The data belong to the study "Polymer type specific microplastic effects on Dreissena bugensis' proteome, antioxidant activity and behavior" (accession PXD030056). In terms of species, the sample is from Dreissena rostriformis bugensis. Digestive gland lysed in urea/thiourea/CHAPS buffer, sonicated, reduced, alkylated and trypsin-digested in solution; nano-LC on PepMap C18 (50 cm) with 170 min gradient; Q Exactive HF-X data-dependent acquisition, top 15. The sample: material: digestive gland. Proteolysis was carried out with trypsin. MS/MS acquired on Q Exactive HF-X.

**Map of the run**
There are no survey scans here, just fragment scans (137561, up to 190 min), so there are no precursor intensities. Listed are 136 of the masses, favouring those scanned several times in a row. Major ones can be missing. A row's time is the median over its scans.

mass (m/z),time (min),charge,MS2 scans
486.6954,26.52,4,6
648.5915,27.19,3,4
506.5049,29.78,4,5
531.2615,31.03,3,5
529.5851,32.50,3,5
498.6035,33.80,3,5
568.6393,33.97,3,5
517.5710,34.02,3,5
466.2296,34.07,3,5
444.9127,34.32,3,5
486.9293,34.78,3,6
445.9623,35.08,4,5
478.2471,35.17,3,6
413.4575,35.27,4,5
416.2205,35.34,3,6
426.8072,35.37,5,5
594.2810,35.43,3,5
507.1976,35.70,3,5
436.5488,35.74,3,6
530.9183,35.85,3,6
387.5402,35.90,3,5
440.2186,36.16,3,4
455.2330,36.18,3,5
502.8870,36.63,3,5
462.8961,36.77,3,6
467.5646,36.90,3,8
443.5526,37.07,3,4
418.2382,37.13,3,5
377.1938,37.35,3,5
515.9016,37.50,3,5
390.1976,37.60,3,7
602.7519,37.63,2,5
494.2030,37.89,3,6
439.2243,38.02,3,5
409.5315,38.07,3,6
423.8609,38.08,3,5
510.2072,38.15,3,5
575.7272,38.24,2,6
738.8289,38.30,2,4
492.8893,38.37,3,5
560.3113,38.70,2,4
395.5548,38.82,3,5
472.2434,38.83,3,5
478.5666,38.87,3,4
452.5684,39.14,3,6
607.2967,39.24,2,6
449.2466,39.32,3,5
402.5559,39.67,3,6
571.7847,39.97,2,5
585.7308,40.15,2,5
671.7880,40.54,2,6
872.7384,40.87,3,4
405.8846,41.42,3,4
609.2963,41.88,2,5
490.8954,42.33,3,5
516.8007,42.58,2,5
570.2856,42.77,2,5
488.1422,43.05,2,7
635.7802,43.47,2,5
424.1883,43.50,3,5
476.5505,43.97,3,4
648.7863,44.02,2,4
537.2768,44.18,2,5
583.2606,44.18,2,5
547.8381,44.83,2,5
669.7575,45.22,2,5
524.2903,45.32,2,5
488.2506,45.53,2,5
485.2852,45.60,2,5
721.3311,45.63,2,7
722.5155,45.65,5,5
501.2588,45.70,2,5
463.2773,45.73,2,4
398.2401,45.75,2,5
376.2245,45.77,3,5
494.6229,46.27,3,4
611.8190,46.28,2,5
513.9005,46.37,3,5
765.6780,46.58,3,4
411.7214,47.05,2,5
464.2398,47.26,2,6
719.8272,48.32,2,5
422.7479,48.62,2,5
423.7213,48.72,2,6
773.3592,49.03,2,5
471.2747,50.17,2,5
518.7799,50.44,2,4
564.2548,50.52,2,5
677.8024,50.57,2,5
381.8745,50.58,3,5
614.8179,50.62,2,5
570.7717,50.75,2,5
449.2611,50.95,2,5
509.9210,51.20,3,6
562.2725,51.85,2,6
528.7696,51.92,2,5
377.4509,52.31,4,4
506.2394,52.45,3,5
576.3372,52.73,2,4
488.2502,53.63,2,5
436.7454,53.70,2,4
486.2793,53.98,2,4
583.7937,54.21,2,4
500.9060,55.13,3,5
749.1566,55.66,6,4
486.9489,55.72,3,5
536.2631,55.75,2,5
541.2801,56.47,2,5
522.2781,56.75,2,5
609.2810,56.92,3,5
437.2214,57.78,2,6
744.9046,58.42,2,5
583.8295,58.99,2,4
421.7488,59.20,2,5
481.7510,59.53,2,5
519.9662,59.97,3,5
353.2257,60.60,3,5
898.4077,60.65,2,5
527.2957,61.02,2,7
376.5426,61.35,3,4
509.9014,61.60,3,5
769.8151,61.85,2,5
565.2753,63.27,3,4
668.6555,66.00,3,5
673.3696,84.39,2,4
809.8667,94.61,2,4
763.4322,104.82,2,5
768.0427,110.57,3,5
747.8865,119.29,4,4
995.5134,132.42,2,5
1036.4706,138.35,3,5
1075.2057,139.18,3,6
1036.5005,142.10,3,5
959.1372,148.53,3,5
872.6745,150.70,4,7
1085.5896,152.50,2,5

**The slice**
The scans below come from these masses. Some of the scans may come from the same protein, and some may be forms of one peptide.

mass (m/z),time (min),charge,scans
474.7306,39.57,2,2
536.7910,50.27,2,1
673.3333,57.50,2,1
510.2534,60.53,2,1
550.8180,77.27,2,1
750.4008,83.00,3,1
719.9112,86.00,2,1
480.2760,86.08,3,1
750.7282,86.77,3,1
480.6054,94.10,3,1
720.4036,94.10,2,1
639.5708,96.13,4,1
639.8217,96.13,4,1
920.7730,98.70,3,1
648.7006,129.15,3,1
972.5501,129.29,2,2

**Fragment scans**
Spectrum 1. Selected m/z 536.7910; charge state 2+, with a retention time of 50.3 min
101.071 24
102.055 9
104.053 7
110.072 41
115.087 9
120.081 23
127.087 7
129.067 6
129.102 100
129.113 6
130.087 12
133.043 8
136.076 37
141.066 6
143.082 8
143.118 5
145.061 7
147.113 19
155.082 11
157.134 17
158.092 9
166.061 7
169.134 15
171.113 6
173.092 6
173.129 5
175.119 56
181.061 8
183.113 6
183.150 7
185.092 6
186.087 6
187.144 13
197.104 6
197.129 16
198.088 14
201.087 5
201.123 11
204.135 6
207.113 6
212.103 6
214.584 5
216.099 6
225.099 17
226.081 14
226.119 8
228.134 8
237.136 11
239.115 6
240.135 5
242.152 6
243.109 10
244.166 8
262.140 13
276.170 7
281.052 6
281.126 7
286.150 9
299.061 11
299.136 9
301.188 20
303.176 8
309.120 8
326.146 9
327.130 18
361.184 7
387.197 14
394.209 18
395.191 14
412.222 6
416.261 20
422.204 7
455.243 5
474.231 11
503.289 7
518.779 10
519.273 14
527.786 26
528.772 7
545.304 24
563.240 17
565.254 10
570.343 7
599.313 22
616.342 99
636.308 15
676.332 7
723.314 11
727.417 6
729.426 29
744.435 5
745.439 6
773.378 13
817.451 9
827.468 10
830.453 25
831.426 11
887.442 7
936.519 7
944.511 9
Candidates:
1. QNTIAEIQR - 0.99
Fragment matches: y1+ (175.119), y2+ (303.176), y3+ (416.261), y4+ (545.304), y5+ (616.342), y6+ (729.426), y8+ (944.511), b2+ (243.109), y1-NH3+ (158.092), y2-NH3+ (286.150), y5-NH3+ (599.313), b2-H2O+ (225.099), b2-NH3+ (226.081), b3-H2O+ (326.146), b3-NH3+ (327.130), a1+ (101.071), prec-H2O++ (527.786), imm. E (102.055), imm. R (129.113)

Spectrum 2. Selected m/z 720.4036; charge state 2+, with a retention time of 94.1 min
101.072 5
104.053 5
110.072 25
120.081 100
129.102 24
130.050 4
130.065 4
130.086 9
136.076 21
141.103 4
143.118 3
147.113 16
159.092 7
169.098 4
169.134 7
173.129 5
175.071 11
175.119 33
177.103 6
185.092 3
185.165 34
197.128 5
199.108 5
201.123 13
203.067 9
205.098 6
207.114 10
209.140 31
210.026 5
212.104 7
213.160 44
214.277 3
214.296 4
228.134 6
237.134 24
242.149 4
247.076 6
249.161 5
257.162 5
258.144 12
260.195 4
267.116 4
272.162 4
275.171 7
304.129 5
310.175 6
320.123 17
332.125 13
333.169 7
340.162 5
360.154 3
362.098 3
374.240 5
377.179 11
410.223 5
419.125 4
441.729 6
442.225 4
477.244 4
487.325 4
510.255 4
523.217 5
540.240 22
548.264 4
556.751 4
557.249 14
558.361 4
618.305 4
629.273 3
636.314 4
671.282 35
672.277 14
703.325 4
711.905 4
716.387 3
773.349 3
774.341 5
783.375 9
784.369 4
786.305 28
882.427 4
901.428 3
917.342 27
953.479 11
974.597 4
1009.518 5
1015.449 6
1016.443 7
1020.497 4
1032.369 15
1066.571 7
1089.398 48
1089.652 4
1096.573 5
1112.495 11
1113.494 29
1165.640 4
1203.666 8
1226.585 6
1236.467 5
Candidates:
1. HVNN(deam)GLFVALVQK - 0.95
Fragment matches: y1+ (147.113), y2+ (275.171), y3+ (374.240), y4+ (487.325), y5+ (558.361), y9+ (974.597), y10+ (1089.652), y11+ (1203.666), b2+ (237.134), b5+ (523.217), b6+ (636.314), b7+ (783.375), b8++ (441.729), b9+ (953.479), b9++ (477.244), b10+ (1066.571), b11+ (1165.640), y1-H2O+ (129.102), y1-NH3+ (130.086), y2-H2O+ (257.162), y2-NH3+ (258.144), b3-H2O+ (333.169), b6-H2O+ (618.305), a2+ (209.140), imm. Q (101.072), imm. H (110.072), imm. F (120.081)

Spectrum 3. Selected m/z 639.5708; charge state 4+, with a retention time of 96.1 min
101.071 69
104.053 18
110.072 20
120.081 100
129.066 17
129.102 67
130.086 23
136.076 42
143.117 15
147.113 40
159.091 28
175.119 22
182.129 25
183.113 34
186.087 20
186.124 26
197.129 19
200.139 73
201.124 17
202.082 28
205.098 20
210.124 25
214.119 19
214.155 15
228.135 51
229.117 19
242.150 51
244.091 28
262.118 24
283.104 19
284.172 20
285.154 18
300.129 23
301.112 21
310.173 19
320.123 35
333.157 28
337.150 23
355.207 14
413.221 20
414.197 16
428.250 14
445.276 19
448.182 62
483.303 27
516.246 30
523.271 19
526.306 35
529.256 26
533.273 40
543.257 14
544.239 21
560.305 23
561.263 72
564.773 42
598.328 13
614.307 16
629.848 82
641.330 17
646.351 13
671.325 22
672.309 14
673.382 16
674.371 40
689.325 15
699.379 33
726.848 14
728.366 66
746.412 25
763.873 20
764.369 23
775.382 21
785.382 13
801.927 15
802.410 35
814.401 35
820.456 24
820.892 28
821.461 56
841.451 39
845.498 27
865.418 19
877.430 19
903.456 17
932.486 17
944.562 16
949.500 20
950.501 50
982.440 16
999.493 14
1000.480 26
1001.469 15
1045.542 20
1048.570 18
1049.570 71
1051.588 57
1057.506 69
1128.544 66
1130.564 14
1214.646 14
Candidates:
1. FGDQILQINGQNVAGWDTDKAHK - 0.99
Fragment matches: y1+ (147.113), y2+ (284.172), y3+ (355.207), y4+ (483.303), y5+ (598.328), y6+ (699.379), y7+ (814.401), y8+ (1000.480), y9+ (1057.506), y9++ (529.256), y10+ (1128.544), y10++ (564.773), y11++ (614.307), y12++ (671.325), y14++ (763.873), y15++ (820.892), y16++ (877.430), b2+ (205.098), b3+ (320.123), b4+ (448.182), b5+ (561.263), b7+ (802.410), y1-H2O+ (129.102), y1-NH3+ (130.086), y13-NH3++ (726.848), y19-H2O++ (1045.542), b5-H2O+ (543.257), b5-NH3+ (544.239), b7-NH3+ (785.382), a5+ (533.273), int VAG (228.135), int ING (285.154), int NGQ (300.129), int GDQ (301.112), int GDQI (414.197), imm. Q (101.071), imm. H (110.072), imm. F (120.081), imm. W (159.091), y14++ isotope (764.369)

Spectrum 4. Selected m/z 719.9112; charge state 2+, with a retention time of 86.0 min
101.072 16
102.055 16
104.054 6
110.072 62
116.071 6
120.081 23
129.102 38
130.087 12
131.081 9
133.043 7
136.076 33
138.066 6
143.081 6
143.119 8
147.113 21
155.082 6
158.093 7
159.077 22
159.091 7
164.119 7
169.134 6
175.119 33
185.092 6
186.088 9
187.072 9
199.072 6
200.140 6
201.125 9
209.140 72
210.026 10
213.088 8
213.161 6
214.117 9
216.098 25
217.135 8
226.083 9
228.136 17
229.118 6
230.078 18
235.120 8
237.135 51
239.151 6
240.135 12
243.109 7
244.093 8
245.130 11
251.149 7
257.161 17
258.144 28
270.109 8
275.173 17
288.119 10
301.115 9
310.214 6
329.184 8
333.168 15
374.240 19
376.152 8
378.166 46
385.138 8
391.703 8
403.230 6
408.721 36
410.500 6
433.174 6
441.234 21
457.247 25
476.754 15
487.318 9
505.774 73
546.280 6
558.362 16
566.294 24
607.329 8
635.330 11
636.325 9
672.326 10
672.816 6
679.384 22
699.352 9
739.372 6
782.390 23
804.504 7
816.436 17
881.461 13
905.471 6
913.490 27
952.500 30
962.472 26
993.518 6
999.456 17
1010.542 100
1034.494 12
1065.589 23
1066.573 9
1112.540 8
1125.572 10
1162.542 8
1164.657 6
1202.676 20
Relative to scan 2, this peptide measures about 0.98 Da lighter. Shared peaks include that scan's b2+, y1+, y2+, y3+, y4+ and y5+. Moved by the same mass, divided by the ion's charge: that scan's b6+ to 635.330, b7+ to 782.390, b8++ to 441.234, b9+ to 952.500, b9++ to 476.754.
Candidates:
1. HVNNGLFVALVQK - 0.99
Fragment matches: y1+ (147.113), y2+ (275.173), y3+ (374.240), y4+ (487.318), y5+ (558.362), y7+ (804.504), y11+ (1202.676), b2+ (237.135), b6+ (635.330), b7+ (782.390), b7++ (391.703), b8+ (881.461), b8++ (441.234), b9+ (952.500), b9++ (476.754), b10+ (1065.589), b11+ (1164.657), y1-H2O+ (129.102), y1-NH3+ (130.087), y2-H2O+ (257.161), y2-NH3+ (258.144), b3-H2O+ (333.168), a2+ (209.140), a6+ (607.329), imm. Q (101.072), imm. H (110.072), imm. F (120.081)

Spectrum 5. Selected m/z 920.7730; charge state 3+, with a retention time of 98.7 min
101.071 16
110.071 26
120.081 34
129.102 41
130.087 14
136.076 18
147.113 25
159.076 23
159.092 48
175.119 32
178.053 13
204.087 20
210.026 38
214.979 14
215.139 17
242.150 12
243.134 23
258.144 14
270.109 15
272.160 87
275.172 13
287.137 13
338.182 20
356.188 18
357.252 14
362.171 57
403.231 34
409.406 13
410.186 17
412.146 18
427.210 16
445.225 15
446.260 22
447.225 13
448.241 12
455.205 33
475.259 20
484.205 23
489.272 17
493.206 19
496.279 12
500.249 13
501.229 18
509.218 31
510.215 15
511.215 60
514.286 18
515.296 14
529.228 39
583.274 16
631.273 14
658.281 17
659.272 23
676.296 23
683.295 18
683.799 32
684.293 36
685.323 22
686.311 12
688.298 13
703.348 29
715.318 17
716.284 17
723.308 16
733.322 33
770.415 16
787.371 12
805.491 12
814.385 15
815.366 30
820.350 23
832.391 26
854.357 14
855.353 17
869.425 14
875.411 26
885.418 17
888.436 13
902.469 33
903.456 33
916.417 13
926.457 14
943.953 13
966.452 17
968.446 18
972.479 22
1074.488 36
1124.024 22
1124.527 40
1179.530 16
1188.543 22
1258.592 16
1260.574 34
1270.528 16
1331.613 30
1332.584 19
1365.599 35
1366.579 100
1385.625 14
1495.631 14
Candidates:
1. TGLLEVSETEQELAC(cam)QSDHSASLQK - 0.99
Fragment matches: y1+ (147.113), y2+ (275.172), y7+ (770.415), y9+ (972.479), y11+ (1260.574), y12+ (1331.613), y14++ (787.371), y17++ (966.452), y19++ (1074.488), y20++ (1124.024), y21++ (1188.543), b2+ (159.076), b3+ (272.160), b5+ (514.286), y1-H2O+ (129.102), y1-NH3+ (130.087), y2-NH3+ (258.144), y21-H2O++ (1179.530), b5-H2O+ (496.279), imm. Q (101.071), imm. H (110.071), y20++ isotope (1124.527)

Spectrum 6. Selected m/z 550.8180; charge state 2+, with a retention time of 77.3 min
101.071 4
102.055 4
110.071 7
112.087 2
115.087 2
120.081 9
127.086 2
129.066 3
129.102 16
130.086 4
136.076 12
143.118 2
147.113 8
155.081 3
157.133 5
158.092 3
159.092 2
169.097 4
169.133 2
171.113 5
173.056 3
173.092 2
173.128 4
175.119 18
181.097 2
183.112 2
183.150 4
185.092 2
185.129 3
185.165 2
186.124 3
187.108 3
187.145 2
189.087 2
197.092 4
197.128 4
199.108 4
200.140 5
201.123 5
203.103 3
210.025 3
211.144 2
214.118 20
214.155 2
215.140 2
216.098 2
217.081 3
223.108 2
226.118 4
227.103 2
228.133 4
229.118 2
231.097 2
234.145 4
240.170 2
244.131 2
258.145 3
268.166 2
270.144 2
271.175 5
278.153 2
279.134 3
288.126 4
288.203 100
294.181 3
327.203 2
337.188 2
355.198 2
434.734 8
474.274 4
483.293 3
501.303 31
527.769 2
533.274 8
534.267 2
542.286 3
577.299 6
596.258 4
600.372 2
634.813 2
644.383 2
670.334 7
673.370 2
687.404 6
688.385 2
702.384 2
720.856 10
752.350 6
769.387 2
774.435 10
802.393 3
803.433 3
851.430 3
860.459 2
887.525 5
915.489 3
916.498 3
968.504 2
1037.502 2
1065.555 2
Candidates:
1. VNLSSVPGISK - 0.99
Fragment matches: y1+ (147.113), y2+ (234.145), y5+ (501.303), y6+ (600.372), y7+ (687.404), y8+ (774.435), y9+ (887.525), b2+ (214.118), b3+ (327.203), y1-H2O+ (129.102), y1-NH3+ (130.086), y5-H2O+ (483.293), b2-NH3+ (197.092), a2+ (186.124)

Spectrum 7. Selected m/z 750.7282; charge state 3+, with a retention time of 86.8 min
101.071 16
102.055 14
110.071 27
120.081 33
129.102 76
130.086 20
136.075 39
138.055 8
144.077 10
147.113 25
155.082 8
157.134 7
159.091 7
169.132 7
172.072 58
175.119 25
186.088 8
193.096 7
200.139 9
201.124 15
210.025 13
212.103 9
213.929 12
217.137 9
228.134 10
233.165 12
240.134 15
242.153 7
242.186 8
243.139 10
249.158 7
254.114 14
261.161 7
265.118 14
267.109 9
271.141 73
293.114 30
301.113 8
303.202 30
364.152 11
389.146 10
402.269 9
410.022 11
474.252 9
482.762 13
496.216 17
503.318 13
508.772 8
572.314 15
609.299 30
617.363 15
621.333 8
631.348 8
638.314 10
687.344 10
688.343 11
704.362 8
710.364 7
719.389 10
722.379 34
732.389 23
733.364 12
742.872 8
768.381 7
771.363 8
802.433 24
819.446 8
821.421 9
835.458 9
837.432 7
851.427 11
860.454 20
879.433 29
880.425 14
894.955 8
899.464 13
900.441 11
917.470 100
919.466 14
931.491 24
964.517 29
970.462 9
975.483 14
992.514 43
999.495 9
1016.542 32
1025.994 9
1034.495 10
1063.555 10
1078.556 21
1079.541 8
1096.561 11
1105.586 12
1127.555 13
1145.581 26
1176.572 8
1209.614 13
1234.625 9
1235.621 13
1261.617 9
Candidates:
1. NGVLTEHQLIEVN(deam)GQNTVGVK - 0.98
Fragment matches: y1+ (147.113), y3+ (303.202), y4+ (402.269), y5+ (503.318), y6+ (617.363), y8+ (802.433), y9+ (917.470), y10+ (1016.542), y10++ (508.772), y11+ (1145.581), b2+ (172.072), b3+ (271.141), b8+ (879.433), b9+ (992.514), b10+ (1105.586), y1-H2O+ (129.102), y1-NH3+ (130.086), y9-H2O+ (899.464), y9-NH3+ (900.441), y11-H2O+ (1127.555), b3-NH3+ (254.114), b7-H2O+ (733.364), b9-NH3+ (975.483), a2+ (144.077), a9+ (964.517), int GQ (186.088), int TV (201.124), int EH (267.109), int N(deam)GQ (301.113), int TEHQ (496.216), imm. Q (101.071), imm. E (102.055), imm. H (110.071)

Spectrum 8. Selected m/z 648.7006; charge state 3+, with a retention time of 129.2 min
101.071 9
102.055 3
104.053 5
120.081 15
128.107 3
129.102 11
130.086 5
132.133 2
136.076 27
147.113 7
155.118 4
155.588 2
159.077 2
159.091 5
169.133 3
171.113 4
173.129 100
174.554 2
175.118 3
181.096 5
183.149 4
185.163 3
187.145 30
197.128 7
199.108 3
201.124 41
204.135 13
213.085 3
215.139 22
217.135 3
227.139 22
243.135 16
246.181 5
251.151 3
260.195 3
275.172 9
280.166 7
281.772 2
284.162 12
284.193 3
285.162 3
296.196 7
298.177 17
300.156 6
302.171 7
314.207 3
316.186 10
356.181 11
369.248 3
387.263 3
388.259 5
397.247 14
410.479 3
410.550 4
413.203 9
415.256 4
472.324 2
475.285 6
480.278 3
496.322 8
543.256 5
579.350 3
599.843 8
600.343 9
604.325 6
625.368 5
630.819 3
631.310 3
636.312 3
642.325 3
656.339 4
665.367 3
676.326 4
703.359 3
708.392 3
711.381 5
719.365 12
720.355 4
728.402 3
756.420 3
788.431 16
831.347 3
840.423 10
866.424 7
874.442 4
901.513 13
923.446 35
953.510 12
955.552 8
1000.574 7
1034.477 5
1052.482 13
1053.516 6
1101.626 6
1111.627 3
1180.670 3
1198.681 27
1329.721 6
Candidates:
1. TVTITVMPTVIYEHIVK - 0.99
Fragment matches: y1+ (147.113), y2+ (246.181), y4+ (496.322), y5+ (625.368), y6+ (788.431), y7+ (901.513), y8+ (1000.574), y9+ (1101.626), y10+ (1198.681), y10++ (599.843), y11+ (1329.721), y11++ (665.367), b2+ (201.124), b3+ (302.171), b4+ (415.256), y1-H2O+ (129.102), y1-NH3+ (130.086), y10-H2O+ (1180.670), y13-H2O++ (756.420), b3-H2O+ (284.162), b4-H2O+ (397.247), b7-H2O+ (728.402), a2+ (173.129), int PT-CO (171.113), int PT-H2O (181.096), int TI-CO (187.145), int TI-H2O (197.128), int PT (199.108), int TI (215.139), int HI (251.151), int PTV-H2O (280.166), int VTI-H2O (296.196), int PTV (298.177), int VTI (314.207), int TIT (316.186), int IYEH (543.256), imm. E (102.055), imm. M (104.053), imm. Y (136.076), y10++ isotope (600.343)

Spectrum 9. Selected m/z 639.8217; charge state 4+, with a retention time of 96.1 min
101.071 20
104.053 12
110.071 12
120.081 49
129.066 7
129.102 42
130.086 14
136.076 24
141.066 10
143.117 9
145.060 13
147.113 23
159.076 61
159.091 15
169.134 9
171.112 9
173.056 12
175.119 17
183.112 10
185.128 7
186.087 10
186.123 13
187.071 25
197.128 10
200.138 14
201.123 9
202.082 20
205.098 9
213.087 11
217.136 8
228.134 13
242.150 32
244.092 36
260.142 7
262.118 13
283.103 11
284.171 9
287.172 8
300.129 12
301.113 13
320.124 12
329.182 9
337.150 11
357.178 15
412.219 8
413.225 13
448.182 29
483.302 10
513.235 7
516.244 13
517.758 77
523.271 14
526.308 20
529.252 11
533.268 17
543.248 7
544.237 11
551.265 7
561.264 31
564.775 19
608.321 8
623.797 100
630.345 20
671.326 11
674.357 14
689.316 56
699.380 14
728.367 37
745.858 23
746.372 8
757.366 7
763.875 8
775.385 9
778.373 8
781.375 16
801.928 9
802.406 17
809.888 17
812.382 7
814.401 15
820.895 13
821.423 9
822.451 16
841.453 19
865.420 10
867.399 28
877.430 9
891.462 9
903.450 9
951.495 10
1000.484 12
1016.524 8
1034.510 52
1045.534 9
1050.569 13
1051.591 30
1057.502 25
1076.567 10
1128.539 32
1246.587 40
Candidates:
1. FGDQILQINGQNVAGWDTDKAHK selected as M+1 - 0.99
Fragment matches: y1+ (147.113), y2+ (284.171), y4+ (483.302), y6+ (699.380), y7+ (814.401), y8+ (1000.484), y9+ (1057.502), y9++ (529.252), y10+ (1128.539), y10++ (564.775), y12++ (671.326), y14++ (763.875), y15++ (820.895), y16++ (877.430), b2+ (205.098), b3+ (320.124), b4+ (448.182), b5+ (561.264), b6+ (674.357), b7+ (802.406), y1-H2O+ (129.102), y1-NH3+ (130.086), y15-NH3++ (812.382), y19-H2O++ (1045.534), b5-H2O+ (543.248), b5-NH3+ (544.237), a5+ (533.268), int VAG (228.134), int NGQ (300.129), int GDQ (301.113), int DQI (357.178), imm. Q (101.071), imm. H (110.071), imm. F (120.081), imm. W (159.091)

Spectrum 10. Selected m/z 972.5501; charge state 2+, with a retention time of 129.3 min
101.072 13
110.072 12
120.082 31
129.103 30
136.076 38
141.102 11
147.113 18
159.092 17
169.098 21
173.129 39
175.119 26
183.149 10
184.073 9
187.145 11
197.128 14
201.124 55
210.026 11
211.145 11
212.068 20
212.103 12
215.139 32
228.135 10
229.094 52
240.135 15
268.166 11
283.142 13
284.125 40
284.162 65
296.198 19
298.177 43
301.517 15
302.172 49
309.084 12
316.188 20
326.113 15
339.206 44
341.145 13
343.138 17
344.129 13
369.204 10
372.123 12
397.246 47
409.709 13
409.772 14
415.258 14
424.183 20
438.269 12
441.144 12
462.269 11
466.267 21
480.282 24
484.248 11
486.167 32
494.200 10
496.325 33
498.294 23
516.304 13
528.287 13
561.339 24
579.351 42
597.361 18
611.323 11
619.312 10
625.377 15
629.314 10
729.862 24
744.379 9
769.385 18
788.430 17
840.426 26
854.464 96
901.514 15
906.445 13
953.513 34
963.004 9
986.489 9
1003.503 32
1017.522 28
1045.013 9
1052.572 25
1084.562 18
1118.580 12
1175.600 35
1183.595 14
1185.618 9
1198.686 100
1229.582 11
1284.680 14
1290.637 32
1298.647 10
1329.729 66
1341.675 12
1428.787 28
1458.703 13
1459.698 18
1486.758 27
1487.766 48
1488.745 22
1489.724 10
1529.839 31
The same neutral mass as scan 8, in a different charge state and at about the same time. The peaks in common include that scan's b4+, y1+, y4+, y5+, y6+, y7+, y10+ and y11+.
Candidates:
1. TVTITVMPTVIYEHIVK - 0.99
Fragment matches: y1+ (147.113), y4+ (496.325), y5+ (625.377), y6+ (788.430), y7+ (901.514), y10+ (1198.686), y11+ (1329.729), y12+ (1428.787), y13+ (1529.839), b2+ (201.124), b3+ (302.172), b4+ (415.258), b5+ (516.304), y1-H2O+ (129.103), b3-H2O+ (284.162), b4-H2O+ (397.246), b5-H2O+ (498.294), b6-H2O+ (597.361), a2+ (173.129), int PTV (298.177), int TIT (316.188), imm. H (110.072), imm. Y (136.076)

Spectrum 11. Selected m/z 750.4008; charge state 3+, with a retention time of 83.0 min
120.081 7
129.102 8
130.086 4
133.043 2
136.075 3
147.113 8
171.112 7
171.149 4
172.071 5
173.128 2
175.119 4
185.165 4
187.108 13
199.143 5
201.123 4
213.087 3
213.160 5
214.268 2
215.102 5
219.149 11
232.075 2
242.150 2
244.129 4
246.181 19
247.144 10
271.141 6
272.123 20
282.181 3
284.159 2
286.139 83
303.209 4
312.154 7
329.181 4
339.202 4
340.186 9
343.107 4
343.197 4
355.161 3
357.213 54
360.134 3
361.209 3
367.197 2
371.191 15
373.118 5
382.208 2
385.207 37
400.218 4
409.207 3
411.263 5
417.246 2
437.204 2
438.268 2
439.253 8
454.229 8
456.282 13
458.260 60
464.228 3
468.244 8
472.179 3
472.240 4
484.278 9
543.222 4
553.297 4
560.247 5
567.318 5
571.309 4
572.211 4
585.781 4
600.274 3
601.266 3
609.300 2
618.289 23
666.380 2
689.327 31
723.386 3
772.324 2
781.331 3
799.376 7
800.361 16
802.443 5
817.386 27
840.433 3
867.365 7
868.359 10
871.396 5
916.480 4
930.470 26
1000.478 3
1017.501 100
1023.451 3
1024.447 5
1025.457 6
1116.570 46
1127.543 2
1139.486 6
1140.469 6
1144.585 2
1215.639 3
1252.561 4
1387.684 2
Against scan 7, this peptide measures about 0.98 Da lighter. Shared peaks include scan 7's b2+, b3+, y1+ and y8+. Shifted by that mass: scan 7's y9+ to 916.480, y11+ to 1144.585.
Candidates:
1. NGVLTEHQLIEVNGQNTVGVK - 0.90
Fragment matches: y1+ (147.113), y2+ (246.181), y8+ (802.443), y9+ (916.480), y11+ (1144.585), b2+ (172.071), b3+ (271.141), b10++ (553.297), y1-H2O+ (129.102), y1-NH3+ (130.086), b4-NH3+ (367.197), b5-NH3+ (468.244), b11-NH3++ (609.300)

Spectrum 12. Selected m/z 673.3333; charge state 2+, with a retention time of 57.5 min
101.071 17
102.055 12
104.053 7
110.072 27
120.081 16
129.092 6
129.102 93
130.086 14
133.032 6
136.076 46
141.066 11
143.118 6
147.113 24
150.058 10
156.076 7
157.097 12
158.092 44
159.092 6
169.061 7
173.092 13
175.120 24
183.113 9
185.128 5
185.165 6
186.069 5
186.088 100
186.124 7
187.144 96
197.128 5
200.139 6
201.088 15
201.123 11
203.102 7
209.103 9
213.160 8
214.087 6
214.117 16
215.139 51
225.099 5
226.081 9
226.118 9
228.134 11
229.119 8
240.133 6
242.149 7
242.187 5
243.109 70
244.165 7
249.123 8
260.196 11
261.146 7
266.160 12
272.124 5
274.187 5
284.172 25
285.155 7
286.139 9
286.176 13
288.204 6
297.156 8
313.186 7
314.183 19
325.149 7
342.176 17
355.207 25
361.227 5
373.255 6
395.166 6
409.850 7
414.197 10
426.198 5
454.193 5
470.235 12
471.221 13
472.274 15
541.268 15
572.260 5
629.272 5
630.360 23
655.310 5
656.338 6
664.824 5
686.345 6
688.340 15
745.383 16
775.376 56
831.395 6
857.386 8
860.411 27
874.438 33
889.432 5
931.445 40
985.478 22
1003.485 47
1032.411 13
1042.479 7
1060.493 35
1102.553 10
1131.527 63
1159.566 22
Candidates:
1. TLAEADDQEVVR - 0.99
Fragment matches: y1+ (175.120), y2+ (274.187), y3+ (373.255), y5+ (630.360), y6+ (745.383), y7+ (860.411), y8+ (931.445), y9+ (1060.493), y10+ (1131.527), b2+ (215.139), b3+ (286.176), y1-NH3+ (158.092), y9-H2O+ (1042.479), b2-H2O+ (197.128), a2+ (187.144), prec-NH3++ (664.824), int AEA (272.124), imm. Q (101.071), imm. E (102.055)
Apparently also in the isolation window: NAGVEVSFADAHK/2 at m/z 672.83, with y1+ (147.113), b2+ (186.088), b3+ (243.109), y2+ (284.172), b4+ (342.176), y3+ (355.207), y4+ (470.235), b5+ (471.221), y5+ (541.268), y6+ (688.340), y7+ (775.376), y8+ (874.438), y9+ (1003.485), y10+ (1102.553), y11+ (1159.566)

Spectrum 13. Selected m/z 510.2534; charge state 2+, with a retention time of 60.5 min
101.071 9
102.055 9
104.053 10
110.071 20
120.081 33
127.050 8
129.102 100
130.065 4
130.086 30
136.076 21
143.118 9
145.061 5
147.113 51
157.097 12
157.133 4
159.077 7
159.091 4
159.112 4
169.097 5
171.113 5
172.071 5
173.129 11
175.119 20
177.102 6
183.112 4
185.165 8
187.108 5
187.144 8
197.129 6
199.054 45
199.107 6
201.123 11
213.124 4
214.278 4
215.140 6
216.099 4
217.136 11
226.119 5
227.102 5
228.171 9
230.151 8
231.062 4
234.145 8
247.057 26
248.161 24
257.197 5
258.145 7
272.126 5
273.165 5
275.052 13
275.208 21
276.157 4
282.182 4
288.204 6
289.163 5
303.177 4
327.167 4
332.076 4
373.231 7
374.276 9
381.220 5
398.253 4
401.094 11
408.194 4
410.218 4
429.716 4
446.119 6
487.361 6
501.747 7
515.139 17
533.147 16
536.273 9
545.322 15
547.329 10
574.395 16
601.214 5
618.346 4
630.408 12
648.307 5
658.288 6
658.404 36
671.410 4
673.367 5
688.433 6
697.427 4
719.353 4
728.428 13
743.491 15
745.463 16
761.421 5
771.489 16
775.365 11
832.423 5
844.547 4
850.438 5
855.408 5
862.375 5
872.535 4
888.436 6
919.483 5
Candidates:
1. C(pyrocam)MGNSIVKK - 0.75
Fragment matches: y1+ (147.113), y2+ (275.208), y3+ (374.276), y4+ (487.361), y5+ (574.395), y6+ (688.433), y7+ (745.463), y7++ (373.231), b2+ (275.052), b3+ (332.076), b4+ (446.119), b5+ (533.147), y1-H2O+ (129.102), y1-NH3+ (130.086), y2-H2O+ (257.197), y6-NH3+ (671.410), y7-NH3+ (728.428), b5-H2O+ (515.139), a2+ (247.057), prec-NH3++ (501.747), imm. M (104.053)

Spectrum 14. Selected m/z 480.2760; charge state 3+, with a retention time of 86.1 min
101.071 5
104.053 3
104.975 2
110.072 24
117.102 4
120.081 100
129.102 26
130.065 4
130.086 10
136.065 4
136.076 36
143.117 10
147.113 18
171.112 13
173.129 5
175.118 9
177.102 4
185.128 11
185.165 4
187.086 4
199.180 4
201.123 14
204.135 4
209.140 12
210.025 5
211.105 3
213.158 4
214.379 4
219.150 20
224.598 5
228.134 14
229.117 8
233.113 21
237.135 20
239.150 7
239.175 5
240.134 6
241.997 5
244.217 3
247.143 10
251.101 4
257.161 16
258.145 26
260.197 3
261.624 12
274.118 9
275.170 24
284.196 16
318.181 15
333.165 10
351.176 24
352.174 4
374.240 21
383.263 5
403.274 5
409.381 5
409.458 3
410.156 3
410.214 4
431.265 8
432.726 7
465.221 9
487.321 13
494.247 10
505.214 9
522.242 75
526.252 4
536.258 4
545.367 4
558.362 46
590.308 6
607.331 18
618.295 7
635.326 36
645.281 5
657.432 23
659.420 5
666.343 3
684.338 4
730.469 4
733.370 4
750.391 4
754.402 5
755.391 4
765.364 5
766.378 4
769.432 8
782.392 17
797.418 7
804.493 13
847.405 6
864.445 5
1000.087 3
Same neutral mass as scan 4, at another charge and at about the same time. The peaks in common include scan 4's b6+, b7+, y1+, y2+, y3+, y4+, y5+ and y7+.
Candidates:
1. HVNNGLFVALVQK - 0.99
Fragment matches: y1+ (147.113), y2+ (275.170), y3+ (374.240), y4+ (487.321), y5+ (558.362), y6+ (657.432), y7+ (804.493), b2+ (237.135), b3+ (351.176), b4+ (465.221), b4++ (233.113), b5+ (522.242), b5++ (261.624), b6+ (635.326), b7+ (782.392), y1-H2O+ (129.102), y1-NH3+ (130.086), y2-H2O+ (257.161), y2-NH3+ (258.145), b3-H2O+ (333.165), b4-NH3++ (224.598), b5-NH3+ (505.214), b6-NH3+ (618.295), b7-NH3+ (765.364), b8-NH3+ (864.445), b8-NH3++ (432.726), a2+ (209.140), a5+ (494.247), a6+ (607.331), a7+ (754.402), int GL-CO (143.117), int GL (171.112), int AL (185.128), int LV-CO (185.165), int LV (213.158), int FV-CO (219.150), int VQ (228.134), int FV (247.143), int VAL (284.196), int GLF (318.181), int VALV (383.263), int LFVA (431.265), imm. Q (101.071), imm. H (110.072), imm. F (120.081)

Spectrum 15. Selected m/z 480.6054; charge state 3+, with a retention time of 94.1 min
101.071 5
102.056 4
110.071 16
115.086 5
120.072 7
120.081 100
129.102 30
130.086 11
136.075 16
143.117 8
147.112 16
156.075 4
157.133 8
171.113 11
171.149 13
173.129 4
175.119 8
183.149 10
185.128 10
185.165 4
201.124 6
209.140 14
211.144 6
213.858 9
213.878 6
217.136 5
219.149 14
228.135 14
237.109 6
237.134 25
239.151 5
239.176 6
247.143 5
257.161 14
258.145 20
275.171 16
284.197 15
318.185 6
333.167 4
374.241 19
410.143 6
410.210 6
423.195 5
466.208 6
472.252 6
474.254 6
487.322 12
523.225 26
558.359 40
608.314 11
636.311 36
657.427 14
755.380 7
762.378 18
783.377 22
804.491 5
The same neutral mass as scan 2, at another charge and at about the same time. Shared peaks include that scan's b5+, b6+, b7+, y1+, y2+, y3+, y4+ and y5+.
Candidates:
1. HVNN(deam)GLFVALVQK - 0.90
2. HVN(deam)NGLFVALVQK - 0.05
The doubt is over which residue is modified.
Fragment matches for the first candidate: y1+ (147.112), y2+ (275.171), y3+ (374.241), y4+ (487.322), y5+ (558.359), y6+ (657.427), y7+ (804.491), b2+ (237.134), b4+ (466.208), b5+ (523.225), b6+ (636.311), b7+ (783.377), y1-H2O+ (129.102), y1-NH3+ (130.086), y2-H2O+ (257.161), y2-NH3+ (258.145), b3-H2O+ (333.167), a2+ (209.140), a6+ (608.314), a7+ (755.380), int GL-CO (143.117), int AL-CO (157.133), int GL (171.113), int AL (185.128), int FV-CO (219.149), int VQ (228.135), int FV (247.143), int VAL (284.197), imm. Q (101.071), imm. H (110.071), imm. F (120.081)

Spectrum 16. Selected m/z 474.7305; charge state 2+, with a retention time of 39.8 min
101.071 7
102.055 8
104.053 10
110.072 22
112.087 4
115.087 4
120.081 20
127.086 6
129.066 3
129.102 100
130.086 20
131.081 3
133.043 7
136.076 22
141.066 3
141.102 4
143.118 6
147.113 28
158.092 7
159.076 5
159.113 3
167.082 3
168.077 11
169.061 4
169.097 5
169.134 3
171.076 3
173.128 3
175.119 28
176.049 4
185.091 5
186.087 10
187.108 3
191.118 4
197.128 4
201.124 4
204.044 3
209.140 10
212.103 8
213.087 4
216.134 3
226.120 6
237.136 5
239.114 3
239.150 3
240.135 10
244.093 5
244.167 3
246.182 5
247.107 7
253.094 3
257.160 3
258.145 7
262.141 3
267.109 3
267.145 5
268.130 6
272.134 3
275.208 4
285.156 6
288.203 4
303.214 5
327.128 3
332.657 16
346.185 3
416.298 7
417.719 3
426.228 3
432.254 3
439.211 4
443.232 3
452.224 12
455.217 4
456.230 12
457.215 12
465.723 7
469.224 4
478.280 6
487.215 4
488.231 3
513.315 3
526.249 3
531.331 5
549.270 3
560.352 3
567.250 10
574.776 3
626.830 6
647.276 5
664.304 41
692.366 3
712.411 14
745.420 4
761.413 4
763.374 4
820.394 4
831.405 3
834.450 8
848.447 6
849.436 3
Candidates:
1. QGVPDNYR - 0.99
Fragment matches: y1+ (175.119), y3+ (452.224), y4+ (567.250), y5+ (664.304), y5++ (332.657), y6+ (763.374), y7+ (820.394), b2+ (186.087), b3+ (285.156), y5-NH3+ (647.276), b2-H2O+ (168.077), b2-NH3+ (169.061), b3-H2O+ (267.145), b3-NH3+ (268.130), a1+ (101.071), a2+ (158.092), a3+ (257.160), prec-H2O++ (465.723), int PDN (327.128), imm. R-NH3 (112.087), imm. Y (136.076)

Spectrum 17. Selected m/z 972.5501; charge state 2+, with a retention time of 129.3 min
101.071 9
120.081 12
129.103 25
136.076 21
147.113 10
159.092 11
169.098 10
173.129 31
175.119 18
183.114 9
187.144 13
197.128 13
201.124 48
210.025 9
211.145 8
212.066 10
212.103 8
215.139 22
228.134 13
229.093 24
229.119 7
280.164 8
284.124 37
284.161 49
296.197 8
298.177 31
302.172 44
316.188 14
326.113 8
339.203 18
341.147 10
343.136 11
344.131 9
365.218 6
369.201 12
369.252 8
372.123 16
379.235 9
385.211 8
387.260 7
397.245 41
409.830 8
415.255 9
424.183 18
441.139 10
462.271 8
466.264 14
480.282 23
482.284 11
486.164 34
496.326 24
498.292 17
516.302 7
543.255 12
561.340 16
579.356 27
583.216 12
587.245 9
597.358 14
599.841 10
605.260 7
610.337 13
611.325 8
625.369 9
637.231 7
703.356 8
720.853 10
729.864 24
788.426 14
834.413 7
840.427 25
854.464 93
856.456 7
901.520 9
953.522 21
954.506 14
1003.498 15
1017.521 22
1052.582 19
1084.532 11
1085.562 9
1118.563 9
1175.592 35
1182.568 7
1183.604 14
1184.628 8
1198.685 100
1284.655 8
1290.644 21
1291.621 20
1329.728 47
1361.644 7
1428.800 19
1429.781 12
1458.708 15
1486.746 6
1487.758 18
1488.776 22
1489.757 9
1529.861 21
Same precursor as scan 10 and at about the same time. Recurring here: scan 10's y1+, y4+, y5+, y6+, y7+, y10+, y11+ and y12+.
Candidates:
1. TVTITVMPTVIYEHIVK - 0.99
Fragment matches: y1+ (147.113), y4+ (496.326), y5+ (625.369), y6+ (788.426), y7+ (901.520), y10+ (1198.685), y10++ (599.841), y11+ (1329.728), y12+ (1428.800), b2+ (201.124), b3+ (302.172), b4+ (415.255), b5+ (516.302), y1-H2O+ (129.103), b2-H2O+ (183.114), b3-H2O+ (284.161), b4-H2O+ (397.245), b5-H2O+ (498.292), b6-H2O+ (597.358), a2+ (173.129), a4+ (387.260), int PTV-H2O (280.164), int PTV (298.177), int TIT (316.188), int IYEH (543.255), imm. Y (136.076)

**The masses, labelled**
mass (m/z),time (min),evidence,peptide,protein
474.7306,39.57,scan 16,QGVPDNYR,Vacuolar protein sorting-associated protein 45 (A0A9D4KJG1)
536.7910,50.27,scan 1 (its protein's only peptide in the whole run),QNTIAEIQR,EF-hand domain-containing protein (A0A9D4IML2) (rests on one peptide)
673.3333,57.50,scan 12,TLAEADDQEVVR,Vacuolar protein sorting-associated protein 45 (A0A9D4KJG1)
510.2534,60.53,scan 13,C(pyrocam)MGNSIVKK (uncertain),"PDZ domain-containing protein (A0A9D3Y9V6), if the peptide is right"
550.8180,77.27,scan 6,VNLSSVPGISK,Vacuolar protein sorting-associated protein 45 (A0A9D4KJG1)
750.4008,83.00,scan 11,NGVLTEHQLIEVNGQNTVGVK,PDZ domain-containing protein (A0A9D3Y9V6)
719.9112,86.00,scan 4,HVNNGLFVALVQK,PDZ domain-containing protein (A0A9D3Y9V6)
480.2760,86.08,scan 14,HVNNGLFVALVQK,PDZ domain-containing protein (A0A9D3Y9V6)
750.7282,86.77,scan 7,NGVLTEHQLIEVN(deam)GQNTVGVK,PDZ domain-containing protein (A0A9D3Y9V6)
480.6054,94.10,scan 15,HVNN(deam)GLFVALVQK (site uncertain),PDZ domain-containing protein (A0A9D3Y9V6)
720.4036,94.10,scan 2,HVNN(deam)GLFVALVQK,PDZ domain-containing protein (A0A9D3Y9V6)
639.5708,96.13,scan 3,FGDQILQINGQNVAGWDTDKAHK,PDZ domain-containing protein (A0A9D3Y9V6)
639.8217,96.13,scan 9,FGDQILQINGQNVAGWDTDKAHK selected as M+1,PDZ domain-containing protein (A0A9D3Y9V6)
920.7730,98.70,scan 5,TGLLEVSETEQELAC(cam)QSDHSASLQK,Vacuolar protein sorting-associated protein 45 (A0A9D4KJG1)
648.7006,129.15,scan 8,TVTITVMPTVIYEHIVK,PDZ domain-containing protein (A0A9D3Y9V6)
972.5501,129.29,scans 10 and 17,TVTITVMPTVIYEHIVK,PDZ domain-containing protein (A0A9D3Y9V6)

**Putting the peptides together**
- Scans 2, 3, 4, 7, 8, 9, 10, 11, 14, 15 and 17: 4 peptides of PDZ domain-containing protein (DPMN_083918, A0A9D3Y9V6, Dreissena polymorpha). These scans cover residues 131-143, 154-176, 230-250 and 264-280 of its 298 residues. Scan 13 may belong here too.
- Scans 5, 6, 12 and 16: 4 peptides of Vacuolar protein sorting-associated protein 45 (DPMN_114455, A0A9D4KJG1, Dreissena polymorpha). These scans cover residues 96-107, 234-244, 331-355 and 399-406 of its 550 residues.